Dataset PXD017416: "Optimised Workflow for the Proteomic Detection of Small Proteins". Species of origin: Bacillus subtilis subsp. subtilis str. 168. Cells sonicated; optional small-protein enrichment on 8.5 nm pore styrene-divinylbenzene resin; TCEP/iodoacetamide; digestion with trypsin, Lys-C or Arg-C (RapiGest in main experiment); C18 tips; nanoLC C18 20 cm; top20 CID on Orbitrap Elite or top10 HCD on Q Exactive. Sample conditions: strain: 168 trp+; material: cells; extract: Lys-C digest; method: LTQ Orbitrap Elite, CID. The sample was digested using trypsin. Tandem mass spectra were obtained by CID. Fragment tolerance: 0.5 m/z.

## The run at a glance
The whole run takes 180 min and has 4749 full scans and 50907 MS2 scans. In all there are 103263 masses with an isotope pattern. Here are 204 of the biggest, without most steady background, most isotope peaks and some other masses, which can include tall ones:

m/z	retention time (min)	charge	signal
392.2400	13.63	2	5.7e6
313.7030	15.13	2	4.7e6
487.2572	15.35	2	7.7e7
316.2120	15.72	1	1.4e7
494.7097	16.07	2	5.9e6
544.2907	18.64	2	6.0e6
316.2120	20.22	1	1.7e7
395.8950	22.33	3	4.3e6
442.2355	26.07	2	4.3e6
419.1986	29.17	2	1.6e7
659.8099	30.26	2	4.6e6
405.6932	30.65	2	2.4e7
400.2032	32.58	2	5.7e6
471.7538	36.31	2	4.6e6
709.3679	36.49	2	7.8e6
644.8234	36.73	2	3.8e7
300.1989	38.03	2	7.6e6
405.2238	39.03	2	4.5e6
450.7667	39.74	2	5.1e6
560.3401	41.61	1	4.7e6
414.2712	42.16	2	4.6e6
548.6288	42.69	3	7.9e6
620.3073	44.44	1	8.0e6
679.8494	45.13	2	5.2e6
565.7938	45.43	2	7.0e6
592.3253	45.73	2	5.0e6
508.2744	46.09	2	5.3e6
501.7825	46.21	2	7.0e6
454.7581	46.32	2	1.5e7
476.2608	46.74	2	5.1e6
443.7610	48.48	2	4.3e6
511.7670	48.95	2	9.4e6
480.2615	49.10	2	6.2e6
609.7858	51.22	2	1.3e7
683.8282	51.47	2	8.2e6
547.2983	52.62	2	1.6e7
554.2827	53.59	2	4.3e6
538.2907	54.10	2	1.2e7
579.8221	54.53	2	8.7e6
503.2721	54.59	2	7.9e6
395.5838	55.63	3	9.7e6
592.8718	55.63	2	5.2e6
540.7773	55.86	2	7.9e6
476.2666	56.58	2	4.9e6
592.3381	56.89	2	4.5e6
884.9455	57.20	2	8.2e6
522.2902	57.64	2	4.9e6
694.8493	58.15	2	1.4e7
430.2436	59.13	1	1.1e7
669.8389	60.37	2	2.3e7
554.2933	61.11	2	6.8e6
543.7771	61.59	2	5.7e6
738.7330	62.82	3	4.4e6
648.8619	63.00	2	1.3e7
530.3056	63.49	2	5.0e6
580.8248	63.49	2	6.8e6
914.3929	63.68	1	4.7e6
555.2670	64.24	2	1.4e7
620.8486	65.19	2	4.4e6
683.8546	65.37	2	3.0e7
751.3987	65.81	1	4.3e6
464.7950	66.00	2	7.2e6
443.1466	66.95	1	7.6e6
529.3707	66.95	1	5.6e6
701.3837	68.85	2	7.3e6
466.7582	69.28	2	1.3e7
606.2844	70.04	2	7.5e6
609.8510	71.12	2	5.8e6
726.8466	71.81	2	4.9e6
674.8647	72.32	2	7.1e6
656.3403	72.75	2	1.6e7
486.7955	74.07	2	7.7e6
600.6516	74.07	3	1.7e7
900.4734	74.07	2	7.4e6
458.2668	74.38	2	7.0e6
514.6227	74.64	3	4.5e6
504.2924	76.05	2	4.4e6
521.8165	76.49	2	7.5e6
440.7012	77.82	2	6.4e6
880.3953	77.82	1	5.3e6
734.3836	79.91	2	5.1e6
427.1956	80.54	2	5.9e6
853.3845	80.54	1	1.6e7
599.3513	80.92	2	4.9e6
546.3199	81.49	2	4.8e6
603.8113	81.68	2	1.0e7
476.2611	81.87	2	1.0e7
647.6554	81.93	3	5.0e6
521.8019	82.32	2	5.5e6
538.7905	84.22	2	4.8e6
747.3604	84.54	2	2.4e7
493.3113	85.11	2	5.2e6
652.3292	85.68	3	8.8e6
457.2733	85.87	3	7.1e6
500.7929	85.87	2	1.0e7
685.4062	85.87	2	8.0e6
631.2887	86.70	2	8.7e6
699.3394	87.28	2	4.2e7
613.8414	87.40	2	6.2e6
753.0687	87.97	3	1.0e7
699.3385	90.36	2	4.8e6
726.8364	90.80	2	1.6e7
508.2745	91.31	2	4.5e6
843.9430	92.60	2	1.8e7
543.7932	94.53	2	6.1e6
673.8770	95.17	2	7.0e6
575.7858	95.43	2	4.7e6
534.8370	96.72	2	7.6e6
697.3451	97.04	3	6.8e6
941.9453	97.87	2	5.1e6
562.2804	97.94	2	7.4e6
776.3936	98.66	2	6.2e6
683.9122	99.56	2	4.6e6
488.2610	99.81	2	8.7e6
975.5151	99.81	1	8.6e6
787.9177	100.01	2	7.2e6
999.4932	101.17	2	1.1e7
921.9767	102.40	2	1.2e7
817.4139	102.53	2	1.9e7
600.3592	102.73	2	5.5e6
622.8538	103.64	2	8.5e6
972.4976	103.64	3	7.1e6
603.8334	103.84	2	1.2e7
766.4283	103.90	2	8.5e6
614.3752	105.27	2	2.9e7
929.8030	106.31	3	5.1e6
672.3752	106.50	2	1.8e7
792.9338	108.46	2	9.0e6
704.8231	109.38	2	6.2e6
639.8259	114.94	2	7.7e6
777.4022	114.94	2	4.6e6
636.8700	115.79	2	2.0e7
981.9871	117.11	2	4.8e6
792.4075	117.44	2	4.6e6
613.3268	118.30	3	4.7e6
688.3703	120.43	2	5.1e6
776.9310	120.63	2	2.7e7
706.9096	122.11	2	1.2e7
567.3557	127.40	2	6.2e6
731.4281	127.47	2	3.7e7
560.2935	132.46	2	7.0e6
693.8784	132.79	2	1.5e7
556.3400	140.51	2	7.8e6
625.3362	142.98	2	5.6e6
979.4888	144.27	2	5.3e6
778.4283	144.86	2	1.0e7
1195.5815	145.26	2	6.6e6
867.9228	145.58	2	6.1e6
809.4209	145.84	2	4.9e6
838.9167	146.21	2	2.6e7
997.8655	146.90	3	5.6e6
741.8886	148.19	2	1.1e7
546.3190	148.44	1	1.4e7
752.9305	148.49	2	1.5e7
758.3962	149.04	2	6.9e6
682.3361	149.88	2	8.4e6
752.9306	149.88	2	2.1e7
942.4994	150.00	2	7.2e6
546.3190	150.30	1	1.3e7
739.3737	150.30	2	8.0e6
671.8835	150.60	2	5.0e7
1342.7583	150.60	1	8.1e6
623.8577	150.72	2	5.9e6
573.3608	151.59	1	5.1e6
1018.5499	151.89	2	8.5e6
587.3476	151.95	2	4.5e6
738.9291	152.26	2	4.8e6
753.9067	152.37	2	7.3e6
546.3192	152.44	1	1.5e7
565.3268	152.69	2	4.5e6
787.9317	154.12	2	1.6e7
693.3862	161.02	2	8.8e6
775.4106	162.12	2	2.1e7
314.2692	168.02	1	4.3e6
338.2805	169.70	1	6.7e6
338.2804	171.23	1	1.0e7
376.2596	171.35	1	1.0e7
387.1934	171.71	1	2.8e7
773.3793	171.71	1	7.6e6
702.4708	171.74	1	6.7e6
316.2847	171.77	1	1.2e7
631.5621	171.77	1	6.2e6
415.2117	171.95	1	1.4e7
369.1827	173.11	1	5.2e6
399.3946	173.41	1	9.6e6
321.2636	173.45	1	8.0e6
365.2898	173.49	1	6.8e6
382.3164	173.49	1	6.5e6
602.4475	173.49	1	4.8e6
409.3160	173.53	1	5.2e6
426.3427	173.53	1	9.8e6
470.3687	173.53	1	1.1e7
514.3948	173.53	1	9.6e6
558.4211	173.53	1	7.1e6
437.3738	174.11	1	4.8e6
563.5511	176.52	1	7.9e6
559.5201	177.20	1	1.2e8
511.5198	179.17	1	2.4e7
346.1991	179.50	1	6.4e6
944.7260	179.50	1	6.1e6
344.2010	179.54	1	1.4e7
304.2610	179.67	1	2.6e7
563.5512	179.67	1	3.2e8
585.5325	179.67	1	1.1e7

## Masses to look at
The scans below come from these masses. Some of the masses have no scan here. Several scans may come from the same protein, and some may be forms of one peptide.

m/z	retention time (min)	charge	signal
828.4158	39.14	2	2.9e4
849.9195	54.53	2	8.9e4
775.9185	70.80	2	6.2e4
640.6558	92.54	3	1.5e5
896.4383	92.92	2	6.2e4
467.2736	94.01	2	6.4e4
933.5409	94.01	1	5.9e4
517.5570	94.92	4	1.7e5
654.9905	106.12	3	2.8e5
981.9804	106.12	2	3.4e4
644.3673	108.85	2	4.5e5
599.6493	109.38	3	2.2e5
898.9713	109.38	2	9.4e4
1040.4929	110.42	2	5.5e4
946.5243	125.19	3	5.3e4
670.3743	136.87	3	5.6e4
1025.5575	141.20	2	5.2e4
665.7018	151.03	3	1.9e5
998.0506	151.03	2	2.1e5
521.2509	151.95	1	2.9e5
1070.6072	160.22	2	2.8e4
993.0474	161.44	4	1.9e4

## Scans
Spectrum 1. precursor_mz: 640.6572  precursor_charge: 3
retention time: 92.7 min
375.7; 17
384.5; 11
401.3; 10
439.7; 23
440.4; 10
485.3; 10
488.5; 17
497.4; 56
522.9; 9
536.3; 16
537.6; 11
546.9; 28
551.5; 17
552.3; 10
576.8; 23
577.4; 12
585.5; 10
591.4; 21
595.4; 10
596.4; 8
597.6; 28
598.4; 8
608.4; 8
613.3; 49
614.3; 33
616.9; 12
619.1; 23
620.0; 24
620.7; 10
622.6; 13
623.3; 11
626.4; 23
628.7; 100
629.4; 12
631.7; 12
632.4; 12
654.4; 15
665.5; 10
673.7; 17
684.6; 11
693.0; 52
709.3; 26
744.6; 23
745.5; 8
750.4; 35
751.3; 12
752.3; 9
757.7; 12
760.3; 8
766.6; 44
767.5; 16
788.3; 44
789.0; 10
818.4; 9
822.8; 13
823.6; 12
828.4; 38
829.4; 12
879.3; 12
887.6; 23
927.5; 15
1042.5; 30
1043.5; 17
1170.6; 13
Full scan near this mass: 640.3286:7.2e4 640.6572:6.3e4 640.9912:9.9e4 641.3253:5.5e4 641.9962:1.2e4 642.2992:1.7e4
Potential peptides: {"ERDLVHQDVYEFLEK": 0.99}
Protein: Carboxylesterase (est, O32232)
Labelled peaks: b(6)^2 = 375.7; b(3) = 401.3; b(7)^2 = 439.7; b(8)^2 = 497.4; y(4) = 536.3; b(9)^2 = 546.9; b(5)-18 = 595.4; b(5) = 613.3; b(10)^2 = 628.7; y(10)^2 = 654.4; y(5) = 665.5; b(11)^2 = 693.0; b(6) = 750.4; b(6) isotope = 751.3; b(12)^2 = 766.6; b(13)^2 = 822.8; y(6) = 828.4; y(6) isotope = 829.4; y(7) = 927.5; y(8) = 1042.5; y(8) isotope = 1043.5; y(9) = 1170.6

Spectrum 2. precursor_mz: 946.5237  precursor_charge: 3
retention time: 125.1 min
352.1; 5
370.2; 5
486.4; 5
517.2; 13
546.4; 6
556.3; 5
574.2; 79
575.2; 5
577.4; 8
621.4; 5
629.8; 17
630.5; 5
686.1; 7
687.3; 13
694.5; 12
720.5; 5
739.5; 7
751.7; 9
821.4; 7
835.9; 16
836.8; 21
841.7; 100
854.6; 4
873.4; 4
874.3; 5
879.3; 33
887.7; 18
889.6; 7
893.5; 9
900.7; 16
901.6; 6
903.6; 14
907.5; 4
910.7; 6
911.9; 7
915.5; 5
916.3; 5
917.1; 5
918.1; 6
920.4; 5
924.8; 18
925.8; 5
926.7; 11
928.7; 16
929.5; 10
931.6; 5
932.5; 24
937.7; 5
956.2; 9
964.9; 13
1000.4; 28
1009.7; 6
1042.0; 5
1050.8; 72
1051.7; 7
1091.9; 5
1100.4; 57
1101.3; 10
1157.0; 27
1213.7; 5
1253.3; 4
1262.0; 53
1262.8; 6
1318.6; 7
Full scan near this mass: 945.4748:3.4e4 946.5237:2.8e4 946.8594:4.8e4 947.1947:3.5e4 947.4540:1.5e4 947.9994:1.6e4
Potential peptides: {"TTLPLLVTAQQGLNEPRYPSLPGIMK": 0.99}
Protein: Electron transfer flavoprotein subunit beta (etfB, P94550)
Labelled peaks: b(6)-18 = 621.4; y(11)^2 = 629.8; y(12)^2 = 694.5; b(7)-18 = 720.5; y(13)^2 = 751.7; y(15)^2 = 836.8; y(23)^3 = 841.7; y(24)^3 = 879.3; y(16)^2 = 900.7; b(9) = 910.7; b(17)^2 = 917.1; y(17)^2 = 964.9; y(18)^2 = 1000.4; y(19)^2 = 1050.8; y(20)^2 = 1100.4; y(21)^2 = 1157.0; y(23)^2 = 1262.0

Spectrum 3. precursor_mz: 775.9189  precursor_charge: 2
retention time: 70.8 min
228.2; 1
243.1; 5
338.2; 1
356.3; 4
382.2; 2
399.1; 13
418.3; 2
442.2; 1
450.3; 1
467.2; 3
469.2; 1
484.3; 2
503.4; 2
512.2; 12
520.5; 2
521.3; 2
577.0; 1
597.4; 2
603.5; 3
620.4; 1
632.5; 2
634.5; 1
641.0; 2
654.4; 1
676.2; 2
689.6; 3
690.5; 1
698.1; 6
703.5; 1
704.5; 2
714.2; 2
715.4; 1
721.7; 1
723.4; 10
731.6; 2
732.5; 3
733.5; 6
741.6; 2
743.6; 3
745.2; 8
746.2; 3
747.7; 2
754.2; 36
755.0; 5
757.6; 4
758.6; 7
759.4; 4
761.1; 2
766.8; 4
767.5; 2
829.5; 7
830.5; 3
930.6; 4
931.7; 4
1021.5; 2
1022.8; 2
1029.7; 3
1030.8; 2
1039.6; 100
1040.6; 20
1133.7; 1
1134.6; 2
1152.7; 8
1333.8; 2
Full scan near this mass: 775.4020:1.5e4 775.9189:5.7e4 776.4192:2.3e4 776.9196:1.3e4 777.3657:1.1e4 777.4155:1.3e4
Potential peptides: {"(+43.01)-LNQIPSNSHVSLAK": 0.85}
Protein: Deferrochelatase (efeB, P39597)
Labelled peaks: a(2) = 243.1; b(3) = 399.1; y(4) = 418.3; a(4) = 484.3; b(4) = 512.2; y(12)^2 = 641.0; y(13)^2 = 698.1; y(7)-18 = 723.4; y(7) = 741.6; y(10) = 1039.6; y(10) isotope = 1040.6; y(11) = 1152.7

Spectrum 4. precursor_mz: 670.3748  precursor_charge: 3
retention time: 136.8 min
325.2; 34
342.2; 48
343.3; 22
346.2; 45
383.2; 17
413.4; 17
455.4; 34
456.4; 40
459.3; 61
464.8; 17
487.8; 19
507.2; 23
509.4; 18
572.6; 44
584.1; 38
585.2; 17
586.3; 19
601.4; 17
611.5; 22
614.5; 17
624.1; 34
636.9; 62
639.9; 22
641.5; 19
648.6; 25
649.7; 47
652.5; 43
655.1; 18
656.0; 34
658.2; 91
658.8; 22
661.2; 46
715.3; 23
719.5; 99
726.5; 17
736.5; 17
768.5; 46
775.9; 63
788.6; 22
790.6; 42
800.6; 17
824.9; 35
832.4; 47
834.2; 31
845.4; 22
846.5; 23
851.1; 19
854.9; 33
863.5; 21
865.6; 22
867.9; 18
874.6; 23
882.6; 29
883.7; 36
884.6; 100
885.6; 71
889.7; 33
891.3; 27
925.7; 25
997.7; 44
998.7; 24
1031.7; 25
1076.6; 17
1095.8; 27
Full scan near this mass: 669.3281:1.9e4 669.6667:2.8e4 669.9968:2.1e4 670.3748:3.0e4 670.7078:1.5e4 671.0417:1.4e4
Potential peptides: {"(+57.02)-VSVIGAGFTGATTAFLIAQK": 0.75}
Protein: Malate dehydrogenase (mdh, P49814), if the peptide is right
Labelled peaks: b(3)-18 = 325.2; y(3) = 346.2; b(4) = 456.4; y(4) = 459.3; b(10)-18^2 = 464.8; b(11)^2 = 509.4; y(5) = 572.6; b(13)-18^2 = 601.4; y(12)^2 = 611.5; b(14)-18^2 = 636.9; b(7) = 641.5; y(6) = 719.5; b(16)^2 = 775.9; y(7) = 790.6; b(17)^2 = 832.4; y(17)^2 = 834.2; y(8)-17 or y(18)-18^2 = 874.6; y(18)^2 = 883.7; b(9) = 889.7

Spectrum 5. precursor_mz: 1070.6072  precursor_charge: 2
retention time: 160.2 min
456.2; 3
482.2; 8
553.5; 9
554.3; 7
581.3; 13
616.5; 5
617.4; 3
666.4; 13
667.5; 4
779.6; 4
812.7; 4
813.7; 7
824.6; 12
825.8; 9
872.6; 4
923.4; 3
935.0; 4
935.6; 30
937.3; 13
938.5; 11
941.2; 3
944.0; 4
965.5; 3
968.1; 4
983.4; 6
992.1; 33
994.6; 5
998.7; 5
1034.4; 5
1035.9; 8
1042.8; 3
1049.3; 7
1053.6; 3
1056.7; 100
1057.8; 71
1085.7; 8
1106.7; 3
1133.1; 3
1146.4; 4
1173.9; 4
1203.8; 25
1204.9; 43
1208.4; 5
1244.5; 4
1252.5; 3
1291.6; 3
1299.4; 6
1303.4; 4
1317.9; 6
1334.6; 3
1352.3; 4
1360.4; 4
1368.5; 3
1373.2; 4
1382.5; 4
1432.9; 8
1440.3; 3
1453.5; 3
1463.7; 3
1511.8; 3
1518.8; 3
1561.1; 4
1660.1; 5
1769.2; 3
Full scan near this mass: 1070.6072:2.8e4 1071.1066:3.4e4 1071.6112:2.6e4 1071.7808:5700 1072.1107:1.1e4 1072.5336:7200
Potential peptides: {"(+43.01)-DLPIVQDLFPFPVTAAILK": 0.40}
Protein: 3'-5' exonuclease DinG (dinG, P54394), if the peptide is right
Labelled peaks: b(4) = 482.2; a(5) = 553.5; b(5) = 581.3; y(6) = 616.5; y(8) = 812.7; b(7) = 824.6; b(8) = 937.3; y(10) = 1056.7; y(10) isotope = 1057.8; y(11) = 1203.8

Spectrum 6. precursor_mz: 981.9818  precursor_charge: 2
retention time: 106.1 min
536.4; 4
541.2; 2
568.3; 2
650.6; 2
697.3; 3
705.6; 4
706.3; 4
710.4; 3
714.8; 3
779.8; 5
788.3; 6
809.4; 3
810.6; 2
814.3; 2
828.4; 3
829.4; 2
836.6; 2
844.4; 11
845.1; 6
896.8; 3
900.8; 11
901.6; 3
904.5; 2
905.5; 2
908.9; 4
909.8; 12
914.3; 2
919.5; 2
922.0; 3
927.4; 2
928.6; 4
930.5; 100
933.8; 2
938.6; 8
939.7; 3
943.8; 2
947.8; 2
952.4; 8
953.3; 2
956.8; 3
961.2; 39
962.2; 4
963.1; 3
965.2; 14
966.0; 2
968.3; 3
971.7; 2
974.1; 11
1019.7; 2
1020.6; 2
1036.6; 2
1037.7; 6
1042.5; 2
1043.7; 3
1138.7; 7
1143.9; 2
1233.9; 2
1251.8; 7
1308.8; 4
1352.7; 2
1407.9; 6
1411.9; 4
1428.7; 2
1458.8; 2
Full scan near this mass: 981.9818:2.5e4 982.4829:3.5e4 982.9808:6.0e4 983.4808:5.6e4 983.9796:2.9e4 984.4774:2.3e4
Potential peptides: no peptide assigned

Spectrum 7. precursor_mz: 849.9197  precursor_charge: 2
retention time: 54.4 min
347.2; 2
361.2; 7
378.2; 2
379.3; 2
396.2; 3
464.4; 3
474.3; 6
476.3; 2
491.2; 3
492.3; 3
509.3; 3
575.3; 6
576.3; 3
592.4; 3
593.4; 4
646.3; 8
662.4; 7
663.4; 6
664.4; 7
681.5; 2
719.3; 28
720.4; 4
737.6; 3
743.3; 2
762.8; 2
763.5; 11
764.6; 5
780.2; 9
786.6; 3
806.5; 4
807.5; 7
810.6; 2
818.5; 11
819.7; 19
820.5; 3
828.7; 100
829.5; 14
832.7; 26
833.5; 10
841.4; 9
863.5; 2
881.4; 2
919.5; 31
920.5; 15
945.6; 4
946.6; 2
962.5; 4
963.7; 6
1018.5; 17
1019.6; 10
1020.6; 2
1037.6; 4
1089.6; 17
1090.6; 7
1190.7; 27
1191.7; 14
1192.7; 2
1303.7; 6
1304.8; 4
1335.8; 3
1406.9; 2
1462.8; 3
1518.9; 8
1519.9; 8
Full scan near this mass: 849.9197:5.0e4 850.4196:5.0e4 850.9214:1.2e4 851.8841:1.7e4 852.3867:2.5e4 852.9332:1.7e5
Potential peptides: {"(+43.01)-HGGTITAVTVGGEEAEK": 0.80}
Protein: Electron transfer flavoprotein subunit beta (etfB, P94550), if the peptide is right
Labelled peaks: y(3) = 347.2; b(4)-18 = 378.2; b(4) = 396.2; y(4) = 476.3; b(5) = 509.3; b(6)-18 = 592.4; y(6) = 662.4; b(7)-17 = 664.4; b(7) = 681.5; y(7) = 719.3; y(7) isotope = 720.4; b(8)-17 = 763.5; b(8)-17 isotope = 764.6; y(8) = 818.5; b(9)-18 = 863.5; b(9) = 881.4; y(9) = 919.5; y(9) isotope = 920.5; b(10)-18 = 962.5; y(10) = 1018.5; y(10) isotope = 1019.6; b(11) = 1037.6; y(11) = 1089.6; y(11) isotope = 1090.6; y(12) = 1190.7; y(12) isotope = 1191.7; y(13) = 1303.7; y(13) isotope = 1304.8; y(16) = 1518.9; y(16) isotope = 1519.9

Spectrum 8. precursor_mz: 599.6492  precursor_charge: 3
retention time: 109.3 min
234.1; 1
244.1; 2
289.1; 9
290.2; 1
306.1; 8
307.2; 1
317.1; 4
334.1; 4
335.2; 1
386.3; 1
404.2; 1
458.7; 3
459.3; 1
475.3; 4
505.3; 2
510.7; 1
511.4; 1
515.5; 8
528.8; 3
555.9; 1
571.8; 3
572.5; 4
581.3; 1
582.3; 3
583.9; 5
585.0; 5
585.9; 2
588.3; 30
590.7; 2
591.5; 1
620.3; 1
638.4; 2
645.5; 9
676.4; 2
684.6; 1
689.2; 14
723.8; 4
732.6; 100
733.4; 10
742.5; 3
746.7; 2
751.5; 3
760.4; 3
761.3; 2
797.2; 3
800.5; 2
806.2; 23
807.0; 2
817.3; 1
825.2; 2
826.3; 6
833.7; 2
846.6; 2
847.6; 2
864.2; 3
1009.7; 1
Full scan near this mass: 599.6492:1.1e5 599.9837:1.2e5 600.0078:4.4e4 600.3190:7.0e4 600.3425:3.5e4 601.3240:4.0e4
Potential peptides: {"WFSSFILRDGLGEAAK": 0.99}
Protein: Inosose dehydratase (iolE, P42416)
Labelled peaks: y(3) = 289.1; a(2) = 306.1; b(2) = 334.1; y(9)^2 = 458.7; y(5) = 475.3; y(10)^2 = 515.5; y(11)^2 = 571.8; y(6) = 588.3; y(12)^2 = 645.5; y(13)^2 = 689.2; y(14)^2 = 732.6; y(8) = 760.4; y(8) isotope = 761.3; y(15)^2 = 806.2

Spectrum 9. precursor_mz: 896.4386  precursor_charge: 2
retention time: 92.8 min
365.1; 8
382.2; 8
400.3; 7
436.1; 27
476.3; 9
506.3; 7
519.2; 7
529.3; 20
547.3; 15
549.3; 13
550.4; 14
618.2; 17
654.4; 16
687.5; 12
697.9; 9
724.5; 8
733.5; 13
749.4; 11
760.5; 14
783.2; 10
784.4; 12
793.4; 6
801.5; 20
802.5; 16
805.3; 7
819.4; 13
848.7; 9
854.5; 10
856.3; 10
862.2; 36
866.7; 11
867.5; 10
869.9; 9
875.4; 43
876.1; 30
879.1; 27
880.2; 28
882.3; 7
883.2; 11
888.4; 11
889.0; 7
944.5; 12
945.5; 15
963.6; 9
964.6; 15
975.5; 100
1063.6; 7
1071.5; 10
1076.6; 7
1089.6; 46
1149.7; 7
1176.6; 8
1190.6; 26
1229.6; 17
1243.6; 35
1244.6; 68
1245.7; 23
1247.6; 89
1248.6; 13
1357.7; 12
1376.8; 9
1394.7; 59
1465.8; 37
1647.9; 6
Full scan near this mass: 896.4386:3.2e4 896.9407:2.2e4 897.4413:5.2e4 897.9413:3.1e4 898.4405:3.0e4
Potential peptides: {"(+43.01)-HLAALPAMPNDNLDEK": 0.35}
Protein: Deferrochelatase (efeB, P39597), if the peptide is right
Labelled peaks: b(3) = 365.1; b(4) = 436.1; b(5) = 549.3; y(5) = 618.2; y(6) = 733.5; y(8) = 944.5; b(9) = 945.5; y(11) = 1243.6

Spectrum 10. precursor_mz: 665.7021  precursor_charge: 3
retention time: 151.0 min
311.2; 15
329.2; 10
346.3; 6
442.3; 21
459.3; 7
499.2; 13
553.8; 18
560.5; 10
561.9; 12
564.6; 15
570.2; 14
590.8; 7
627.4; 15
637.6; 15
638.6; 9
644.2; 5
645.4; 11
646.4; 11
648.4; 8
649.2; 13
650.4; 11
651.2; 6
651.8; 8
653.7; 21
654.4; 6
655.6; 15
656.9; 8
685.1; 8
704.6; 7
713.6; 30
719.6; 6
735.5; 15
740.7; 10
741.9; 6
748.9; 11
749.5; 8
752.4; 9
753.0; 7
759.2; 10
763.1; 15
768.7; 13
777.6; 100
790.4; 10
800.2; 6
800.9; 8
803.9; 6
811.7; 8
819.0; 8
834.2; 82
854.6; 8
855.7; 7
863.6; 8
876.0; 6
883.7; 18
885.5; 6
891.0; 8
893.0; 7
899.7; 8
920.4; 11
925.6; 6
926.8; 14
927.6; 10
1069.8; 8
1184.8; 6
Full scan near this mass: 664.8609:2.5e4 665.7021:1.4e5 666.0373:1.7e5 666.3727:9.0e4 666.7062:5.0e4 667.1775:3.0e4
Potential peptides: {"(+43.01)-VSVIGAGFTGATTAFLIAQK": 0.90}
Protein: Malate dehydrogenase (mdh, P49814)
Labelled peaks: b(3)-18 = 311.2; b(3) = 329.2; y(3) = 346.3; y(4) = 459.3; b(5) = 499.2; b(6) = 570.2; b(7) = 627.4; y(13)^2 = 685.1; y(14)^2 = 713.6; y(6) = 719.6; y(15)^2 = 748.9; y(16)^2 = 777.6; y(7) = 790.4; y(17)^2 = 834.2; y(18)^2 = 883.7

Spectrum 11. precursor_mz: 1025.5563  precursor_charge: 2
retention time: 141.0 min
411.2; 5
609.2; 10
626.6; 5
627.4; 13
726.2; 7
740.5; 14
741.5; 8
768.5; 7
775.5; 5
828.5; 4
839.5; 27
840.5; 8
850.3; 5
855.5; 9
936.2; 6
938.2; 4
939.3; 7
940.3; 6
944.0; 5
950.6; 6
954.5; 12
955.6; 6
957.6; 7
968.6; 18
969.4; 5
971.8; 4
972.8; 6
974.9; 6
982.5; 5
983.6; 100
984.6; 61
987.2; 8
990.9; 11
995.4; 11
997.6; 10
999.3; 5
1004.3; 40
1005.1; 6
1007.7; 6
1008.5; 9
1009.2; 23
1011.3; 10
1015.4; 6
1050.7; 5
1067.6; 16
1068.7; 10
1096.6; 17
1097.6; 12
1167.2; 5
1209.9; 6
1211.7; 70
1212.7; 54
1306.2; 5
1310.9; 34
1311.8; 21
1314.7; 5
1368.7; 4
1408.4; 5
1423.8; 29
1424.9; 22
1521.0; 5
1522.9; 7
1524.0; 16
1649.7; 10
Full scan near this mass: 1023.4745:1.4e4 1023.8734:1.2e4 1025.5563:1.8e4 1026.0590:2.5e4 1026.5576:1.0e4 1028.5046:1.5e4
Potential peptides: {"ELADVVLVDIPQLE(+57.02)NPTK": 0.35}
Protein: Malate dehydrogenase (mdh, P49814), if the peptide is right
Labelled peaks: b(4)-18 = 411.2; b(6)-18 = 609.2; b(6) = 627.4; b(7) = 740.5; b(8) = 839.5; b(8) isotope = 840.5; b(9) = 954.5; b(9) isotope = 955.6; y(8) = 983.6; y(8) isotope = 984.6; b(10) = 1067.6; b(10) isotope = 1068.7; y(9) = 1096.6; y(9) isotope = 1097.6; y(10) = 1211.7; y(10) isotope = 1212.7; y(11) = 1310.9; y(11) isotope = 1311.8; y(12) = 1423.8; y(12) isotope = 1424.9; y(13) = 1522.9

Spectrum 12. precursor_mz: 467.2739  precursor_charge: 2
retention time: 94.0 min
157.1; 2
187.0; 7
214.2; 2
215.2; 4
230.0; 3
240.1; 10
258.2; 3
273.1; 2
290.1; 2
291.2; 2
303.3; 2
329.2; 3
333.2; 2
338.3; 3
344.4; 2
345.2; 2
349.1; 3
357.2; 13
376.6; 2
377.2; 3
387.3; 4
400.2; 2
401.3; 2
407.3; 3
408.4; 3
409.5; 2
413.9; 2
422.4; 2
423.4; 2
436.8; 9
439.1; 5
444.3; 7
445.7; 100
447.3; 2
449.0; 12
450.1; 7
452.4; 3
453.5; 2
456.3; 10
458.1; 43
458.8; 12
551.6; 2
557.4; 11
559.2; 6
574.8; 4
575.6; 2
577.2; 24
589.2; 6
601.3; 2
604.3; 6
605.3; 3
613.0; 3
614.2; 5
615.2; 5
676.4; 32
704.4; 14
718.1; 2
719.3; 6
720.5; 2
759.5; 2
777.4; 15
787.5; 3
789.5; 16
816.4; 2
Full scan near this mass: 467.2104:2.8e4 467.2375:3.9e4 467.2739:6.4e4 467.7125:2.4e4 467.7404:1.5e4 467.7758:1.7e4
Potential peptides: {"(+43.01)-LGYTVPIK": 0.85}
Protein: Carboxylesterase (est, O32232)
Labelled peaks: b(1) = 157.1; b(2) = 214.2; a(3) = 349.1; y(3) = 357.2; b(3) = 377.2; y(4) = 456.3; prec-18^2 = 458.1; y(5) = 557.4; b(5)-18 = 559.2; b(5) = 577.2; y(7) = 777.4; b(7) = 787.5

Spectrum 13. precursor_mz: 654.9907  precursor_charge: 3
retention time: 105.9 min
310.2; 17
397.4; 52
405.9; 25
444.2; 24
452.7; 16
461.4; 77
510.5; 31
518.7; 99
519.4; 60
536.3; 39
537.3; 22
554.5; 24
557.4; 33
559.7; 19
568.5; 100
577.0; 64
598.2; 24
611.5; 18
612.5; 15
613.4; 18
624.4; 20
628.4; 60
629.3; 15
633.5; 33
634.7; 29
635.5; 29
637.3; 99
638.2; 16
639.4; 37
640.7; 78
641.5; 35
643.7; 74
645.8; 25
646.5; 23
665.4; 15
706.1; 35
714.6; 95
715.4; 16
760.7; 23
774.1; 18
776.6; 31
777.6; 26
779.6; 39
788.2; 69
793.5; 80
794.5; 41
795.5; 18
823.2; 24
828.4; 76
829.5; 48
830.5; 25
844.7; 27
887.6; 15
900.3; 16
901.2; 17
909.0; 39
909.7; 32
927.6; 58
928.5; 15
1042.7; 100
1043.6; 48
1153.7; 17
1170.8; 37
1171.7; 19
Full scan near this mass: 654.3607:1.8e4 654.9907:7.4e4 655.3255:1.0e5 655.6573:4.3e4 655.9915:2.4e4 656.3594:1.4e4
Compared with scan 1, the neutral mass is about 43.00 Da heavier. Recurring here: scan 1's y(4), y(5), y(6), y(7), y(8) and y(9). Shifted by that mass, divided by the ion's charge: scan 1's b(3) to 444.2, b(6) to 793.5, b(6)^2 to 397.4, b(7)^2 to 461.4, b(8)^2 to 518.7.
Potential peptides: {"(+43.01)-ERDLVHQDVYEFLEK": 0.70}
Protein: Carboxylesterase (est, O32232), if the peptide is right
Labelled peaks: b(6)^2 = 397.4; b(3) = 444.2; b(7)^2 = 461.4; b(8)^2 = 518.7; y(4) = 536.3; b(4) = 557.4; b(9)^2 = 568.5; y(5) = 665.4; b(11)^2 = 714.6; y(12)^2 = 760.7; b(12)^2 = 788.2; b(6) = 793.5; b(6) isotope = 794.5; y(6) = 828.4; y(6) isotope = 829.5; b(13)^2 = 844.7; b(14)-18^2 = 900.3; b(14)^2 = 909.0; y(7) = 927.6; y(7) isotope = 928.5; y(8) = 1042.7; y(8) isotope = 1043.6; y(9)-17 = 1153.7; y(9) = 1170.8; y(9) isotope = 1171.7

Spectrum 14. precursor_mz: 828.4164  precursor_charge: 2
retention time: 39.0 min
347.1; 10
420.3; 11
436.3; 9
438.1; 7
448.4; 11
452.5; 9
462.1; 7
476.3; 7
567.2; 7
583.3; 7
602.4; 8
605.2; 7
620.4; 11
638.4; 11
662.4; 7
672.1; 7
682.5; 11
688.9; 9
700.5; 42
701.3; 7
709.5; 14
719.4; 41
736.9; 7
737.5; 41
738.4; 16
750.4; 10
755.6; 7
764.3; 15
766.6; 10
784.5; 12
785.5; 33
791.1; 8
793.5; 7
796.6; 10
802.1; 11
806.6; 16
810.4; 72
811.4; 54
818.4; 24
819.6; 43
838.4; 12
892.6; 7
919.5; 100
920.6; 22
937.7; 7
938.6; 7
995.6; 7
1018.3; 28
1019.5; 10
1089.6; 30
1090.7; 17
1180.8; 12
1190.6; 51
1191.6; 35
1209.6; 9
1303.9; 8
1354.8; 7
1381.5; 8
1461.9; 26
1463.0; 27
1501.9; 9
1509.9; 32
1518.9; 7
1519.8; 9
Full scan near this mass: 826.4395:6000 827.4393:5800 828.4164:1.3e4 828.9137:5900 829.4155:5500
Potential peptides: {"HGGTITAVTVGGEEAEK": 0.99}
Protein: Electron transfer flavoprotein subunit beta (etfB, P94550)
Labelled peaks: y(3) = 347.1; b(5)-18 = 448.4; y(4) = 476.3; b(6) = 567.2; y(5) = 605.2; b(7)-18 = 620.4; b(7) = 638.4; y(6) = 662.4; y(7)-18 = 701.3; a(8) = 709.5; y(7) = 719.4; b(8) = 737.5; b(8) isotope = 738.4; b(16)^2 = 755.6; y(8) = 818.4; prec-18^2 = 819.6; b(9) = 838.4; y(9) = 919.5; y(9) isotope = 920.6; b(10) = 937.7; y(11) = 1089.6; y(11) isotope = 1090.7; b(13) = 1180.8; y(12) = 1190.6; y(12) isotope = 1191.6; y(13) = 1303.9; y(15) = 1461.9; y(15) isotope = 1463.0; y(16)-17 = 1501.9; b(16) = 1509.9; y(16) = 1518.9

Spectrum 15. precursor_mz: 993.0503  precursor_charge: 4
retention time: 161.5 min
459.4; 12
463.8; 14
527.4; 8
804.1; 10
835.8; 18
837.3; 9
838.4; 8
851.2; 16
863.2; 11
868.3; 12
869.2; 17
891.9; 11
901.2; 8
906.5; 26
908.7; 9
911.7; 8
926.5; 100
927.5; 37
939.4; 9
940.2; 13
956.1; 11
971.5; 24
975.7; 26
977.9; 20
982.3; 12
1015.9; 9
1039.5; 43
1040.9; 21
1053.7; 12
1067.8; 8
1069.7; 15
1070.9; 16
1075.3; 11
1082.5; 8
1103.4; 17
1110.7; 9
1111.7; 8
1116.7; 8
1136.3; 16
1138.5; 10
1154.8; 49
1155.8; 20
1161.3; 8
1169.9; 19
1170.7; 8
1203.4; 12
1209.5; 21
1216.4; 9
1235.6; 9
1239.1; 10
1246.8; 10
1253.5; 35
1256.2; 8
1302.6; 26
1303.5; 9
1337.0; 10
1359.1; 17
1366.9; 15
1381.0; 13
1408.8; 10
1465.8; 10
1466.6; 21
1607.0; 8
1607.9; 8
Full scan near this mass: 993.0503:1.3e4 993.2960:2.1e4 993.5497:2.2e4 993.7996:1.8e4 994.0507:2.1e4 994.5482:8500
Potential peptides: {"VSVIGAGFTGATTAFLIAQK(+43.01)ELADVVLVDIPQLENPTK": 0.30}
Protein: Malate dehydrogenase (mdh, P49814), if the peptide is right
Labelled peaks: y(4) = 459.4; y(8)^2 = 463.8; b(6) = 527.4; y(8) = 926.5; y(8) isotope = 927.5; y(9) = 1039.5; b(21)^2 = 1053.7; y(19)^2 = 1082.5; y(10) = 1154.8; y(10) isotope = 1155.8; b(24)^2 = 1203.4; y(22)^2 = 1239.1; y(11) = 1253.5; b(26)^2 = 1302.6; b(27)^2 = 1359.1; y(12) = 1366.9; y(13) or b(29)^2 = 1465.8; b(17) = 1607.0; b(17) isotope = 1607.9

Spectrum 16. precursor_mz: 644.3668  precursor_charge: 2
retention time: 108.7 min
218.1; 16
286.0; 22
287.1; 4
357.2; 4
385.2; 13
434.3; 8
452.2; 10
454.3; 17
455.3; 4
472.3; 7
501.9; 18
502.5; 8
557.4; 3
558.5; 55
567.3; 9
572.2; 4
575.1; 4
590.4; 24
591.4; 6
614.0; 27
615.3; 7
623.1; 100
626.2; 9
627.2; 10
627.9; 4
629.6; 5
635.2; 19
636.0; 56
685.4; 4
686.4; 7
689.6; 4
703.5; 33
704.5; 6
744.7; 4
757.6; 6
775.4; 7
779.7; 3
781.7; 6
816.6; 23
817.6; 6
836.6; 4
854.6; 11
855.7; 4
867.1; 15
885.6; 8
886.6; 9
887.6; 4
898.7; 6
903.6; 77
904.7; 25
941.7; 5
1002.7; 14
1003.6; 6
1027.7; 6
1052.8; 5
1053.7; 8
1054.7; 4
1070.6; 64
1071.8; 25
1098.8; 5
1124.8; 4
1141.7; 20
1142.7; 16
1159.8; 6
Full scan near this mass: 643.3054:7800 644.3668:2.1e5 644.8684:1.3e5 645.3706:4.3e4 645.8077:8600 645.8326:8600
Potential peptides: {"(+43.01)-ELVSLLRSEAK": 0.90}
Protein: Electron transfer flavoprotein subunit beta (etfB, P94550)
Labelled peaks: y(2) = 218.1; a(3) = 357.2; b(3) = 385.2; y(4) = 434.3; y(8)^2 = 452.2; b(4)-18 = 454.3; b(4) = 472.3; y(9)^2 = 501.9; a(5) = 557.4; y(10)^2 = 558.5; b(5)-18 = 567.3; y(5) = 590.4; y(5) isotope = 591.4; prec-18^2 = 635.2; y(6)-18 = 685.4; y(6)-17 = 686.4; y(6) = 703.5; y(6) isotope = 704.5; y(7) = 816.6; y(7) isotope = 817.6; b(7)-18 = 836.6; b(7) = 854.6; b(7) isotope = 855.7; y(8)-18 = 885.6; y(8)-17 = 886.6; y(8)-17 isotope = 887.6; y(8) = 903.6; y(8) isotope = 904.7; b(8) = 941.7; y(9) = 1002.7; y(9) isotope = 1003.6; b(9)-18 = 1052.8; b(9)-17 = 1053.7; b(9)-17 isotope = 1054.7; b(9) = 1070.6; b(9) isotope = 1071.8; b(10)-17 = 1124.8; b(10) = 1141.7; b(10) isotope = 1142.7

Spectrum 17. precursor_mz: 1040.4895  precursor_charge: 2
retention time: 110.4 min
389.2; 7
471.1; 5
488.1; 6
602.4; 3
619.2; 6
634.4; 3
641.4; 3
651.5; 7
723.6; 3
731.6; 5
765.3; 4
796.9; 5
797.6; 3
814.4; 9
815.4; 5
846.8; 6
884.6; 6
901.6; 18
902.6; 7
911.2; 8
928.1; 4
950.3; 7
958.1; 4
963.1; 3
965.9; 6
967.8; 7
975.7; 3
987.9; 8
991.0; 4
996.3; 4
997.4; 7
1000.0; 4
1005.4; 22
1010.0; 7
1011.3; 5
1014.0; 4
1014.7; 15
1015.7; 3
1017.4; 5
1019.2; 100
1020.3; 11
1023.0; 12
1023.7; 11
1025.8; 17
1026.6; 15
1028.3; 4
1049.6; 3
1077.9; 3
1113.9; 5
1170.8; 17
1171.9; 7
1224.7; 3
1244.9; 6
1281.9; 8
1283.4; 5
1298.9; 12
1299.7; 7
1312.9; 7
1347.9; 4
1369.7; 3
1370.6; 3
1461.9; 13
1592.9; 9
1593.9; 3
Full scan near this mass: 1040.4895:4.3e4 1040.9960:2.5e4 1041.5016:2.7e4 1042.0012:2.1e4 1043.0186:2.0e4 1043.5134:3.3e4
Potential peptides: {"(+43.01)-SEEVMYQGVLSYARNYK": 0.80}
Protein: Carboxylesterase (est, O32232), if the peptide is right
Labelled peaks: b(3) = 389.2; b(5) = 619.2; y(5)-17 = 634.4; y(5) = 651.5; y(12)^2 = 731.6; y(6) = 814.4; y(6) isotope = 815.4; y(7)-17 = 884.6; y(7) = 901.6; y(7) isotope = 902.6; y(15)^2 = 911.2; y(16)^2 = 975.7; y(8) = 1014.7; y(8) isotope = 1015.7; b(9)-17 = 1049.6; y(9) = 1113.9; y(10) = 1170.8; y(10) isotope = 1171.9; y(11) = 1298.9; y(11) isotope = 1299.7; y(12) = 1461.9; y(13) = 1592.9; y(13) isotope = 1593.9

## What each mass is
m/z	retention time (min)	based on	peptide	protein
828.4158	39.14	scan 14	HGGTITAVTVGGEEAEK	etfB
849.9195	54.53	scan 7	(+43.01)-HGGTITAVTVGGEEAEK (uncertain)	etfB, if the peptide is right
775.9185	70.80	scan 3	(+43.01)-LNQIPSNSHVSLAK	efeB
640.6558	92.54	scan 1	ERDLVHQDVYEFLEK	est
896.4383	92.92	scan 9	(+43.01)-HLAALPAMPNDNLDEK (only a guess)	efeB, if the peptide is right
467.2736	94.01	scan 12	(+43.01)-LGYTVPIK	est
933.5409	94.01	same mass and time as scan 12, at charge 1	(+43.01)-LGYTVPIK	est
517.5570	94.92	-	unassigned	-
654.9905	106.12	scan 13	(+43.01)-ERDLVHQDVYEFLEK (uncertain)	est, if the peptide is right
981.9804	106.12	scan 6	unassigned	-
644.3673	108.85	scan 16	(+43.01)-ELVSLLRSEAK	etfB
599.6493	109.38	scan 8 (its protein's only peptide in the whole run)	WFSSFILRDGLGEAAK	iolE (rests on one peptide)
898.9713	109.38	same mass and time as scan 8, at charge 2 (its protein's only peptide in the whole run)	WFSSFILRDGLGEAAK	iolE (rests on one peptide)
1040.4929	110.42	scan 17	(+43.01)-SEEVMYQGVLSYARNYK (uncertain)	est, if the peptide is right
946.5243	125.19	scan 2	TTLPLLVTAQQGLNEPRYPSLPGIMK	etfB
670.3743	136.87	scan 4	(+57.02)-VSVIGAGFTGATTAFLIAQK (uncertain)	mdh, if the peptide is right
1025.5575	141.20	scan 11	ELADVVLVDIPQLE(+57.02)NPTK (only a guess)	mdh, if the peptide is right
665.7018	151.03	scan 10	(+43.01)-VSVIGAGFTGATTAFLIAQK	mdh
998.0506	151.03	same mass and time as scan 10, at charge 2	(+43.01)-VSVIGAGFTGATTAFLIAQK	mdh
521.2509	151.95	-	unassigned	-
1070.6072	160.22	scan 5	(+43.01)-DLPIVQDLFPFPVTAAILK (only a guess)	dinG, if the peptide is right
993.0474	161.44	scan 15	VSVIGAGFTGATTAFLIAQK(+43.01)ELADVVLVDIPQLENPTK (only a guess)	mdh, if the peptide is right

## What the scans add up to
- Scans 1 and 12: 2 peptides of Carboxylesterase (est, O32232). These scans cover residues 102-109 and 229-243 of its 246 residues. Scans 13 and 17 may belong here too.
- Scans 2, 14 and 16: 3 peptides of Electron transfer flavoprotein subunit beta (etfB, P94550). These scans cover residues 51-67, 168-193 and 245-255 of its 257 residues. Scan 7 may belong here too.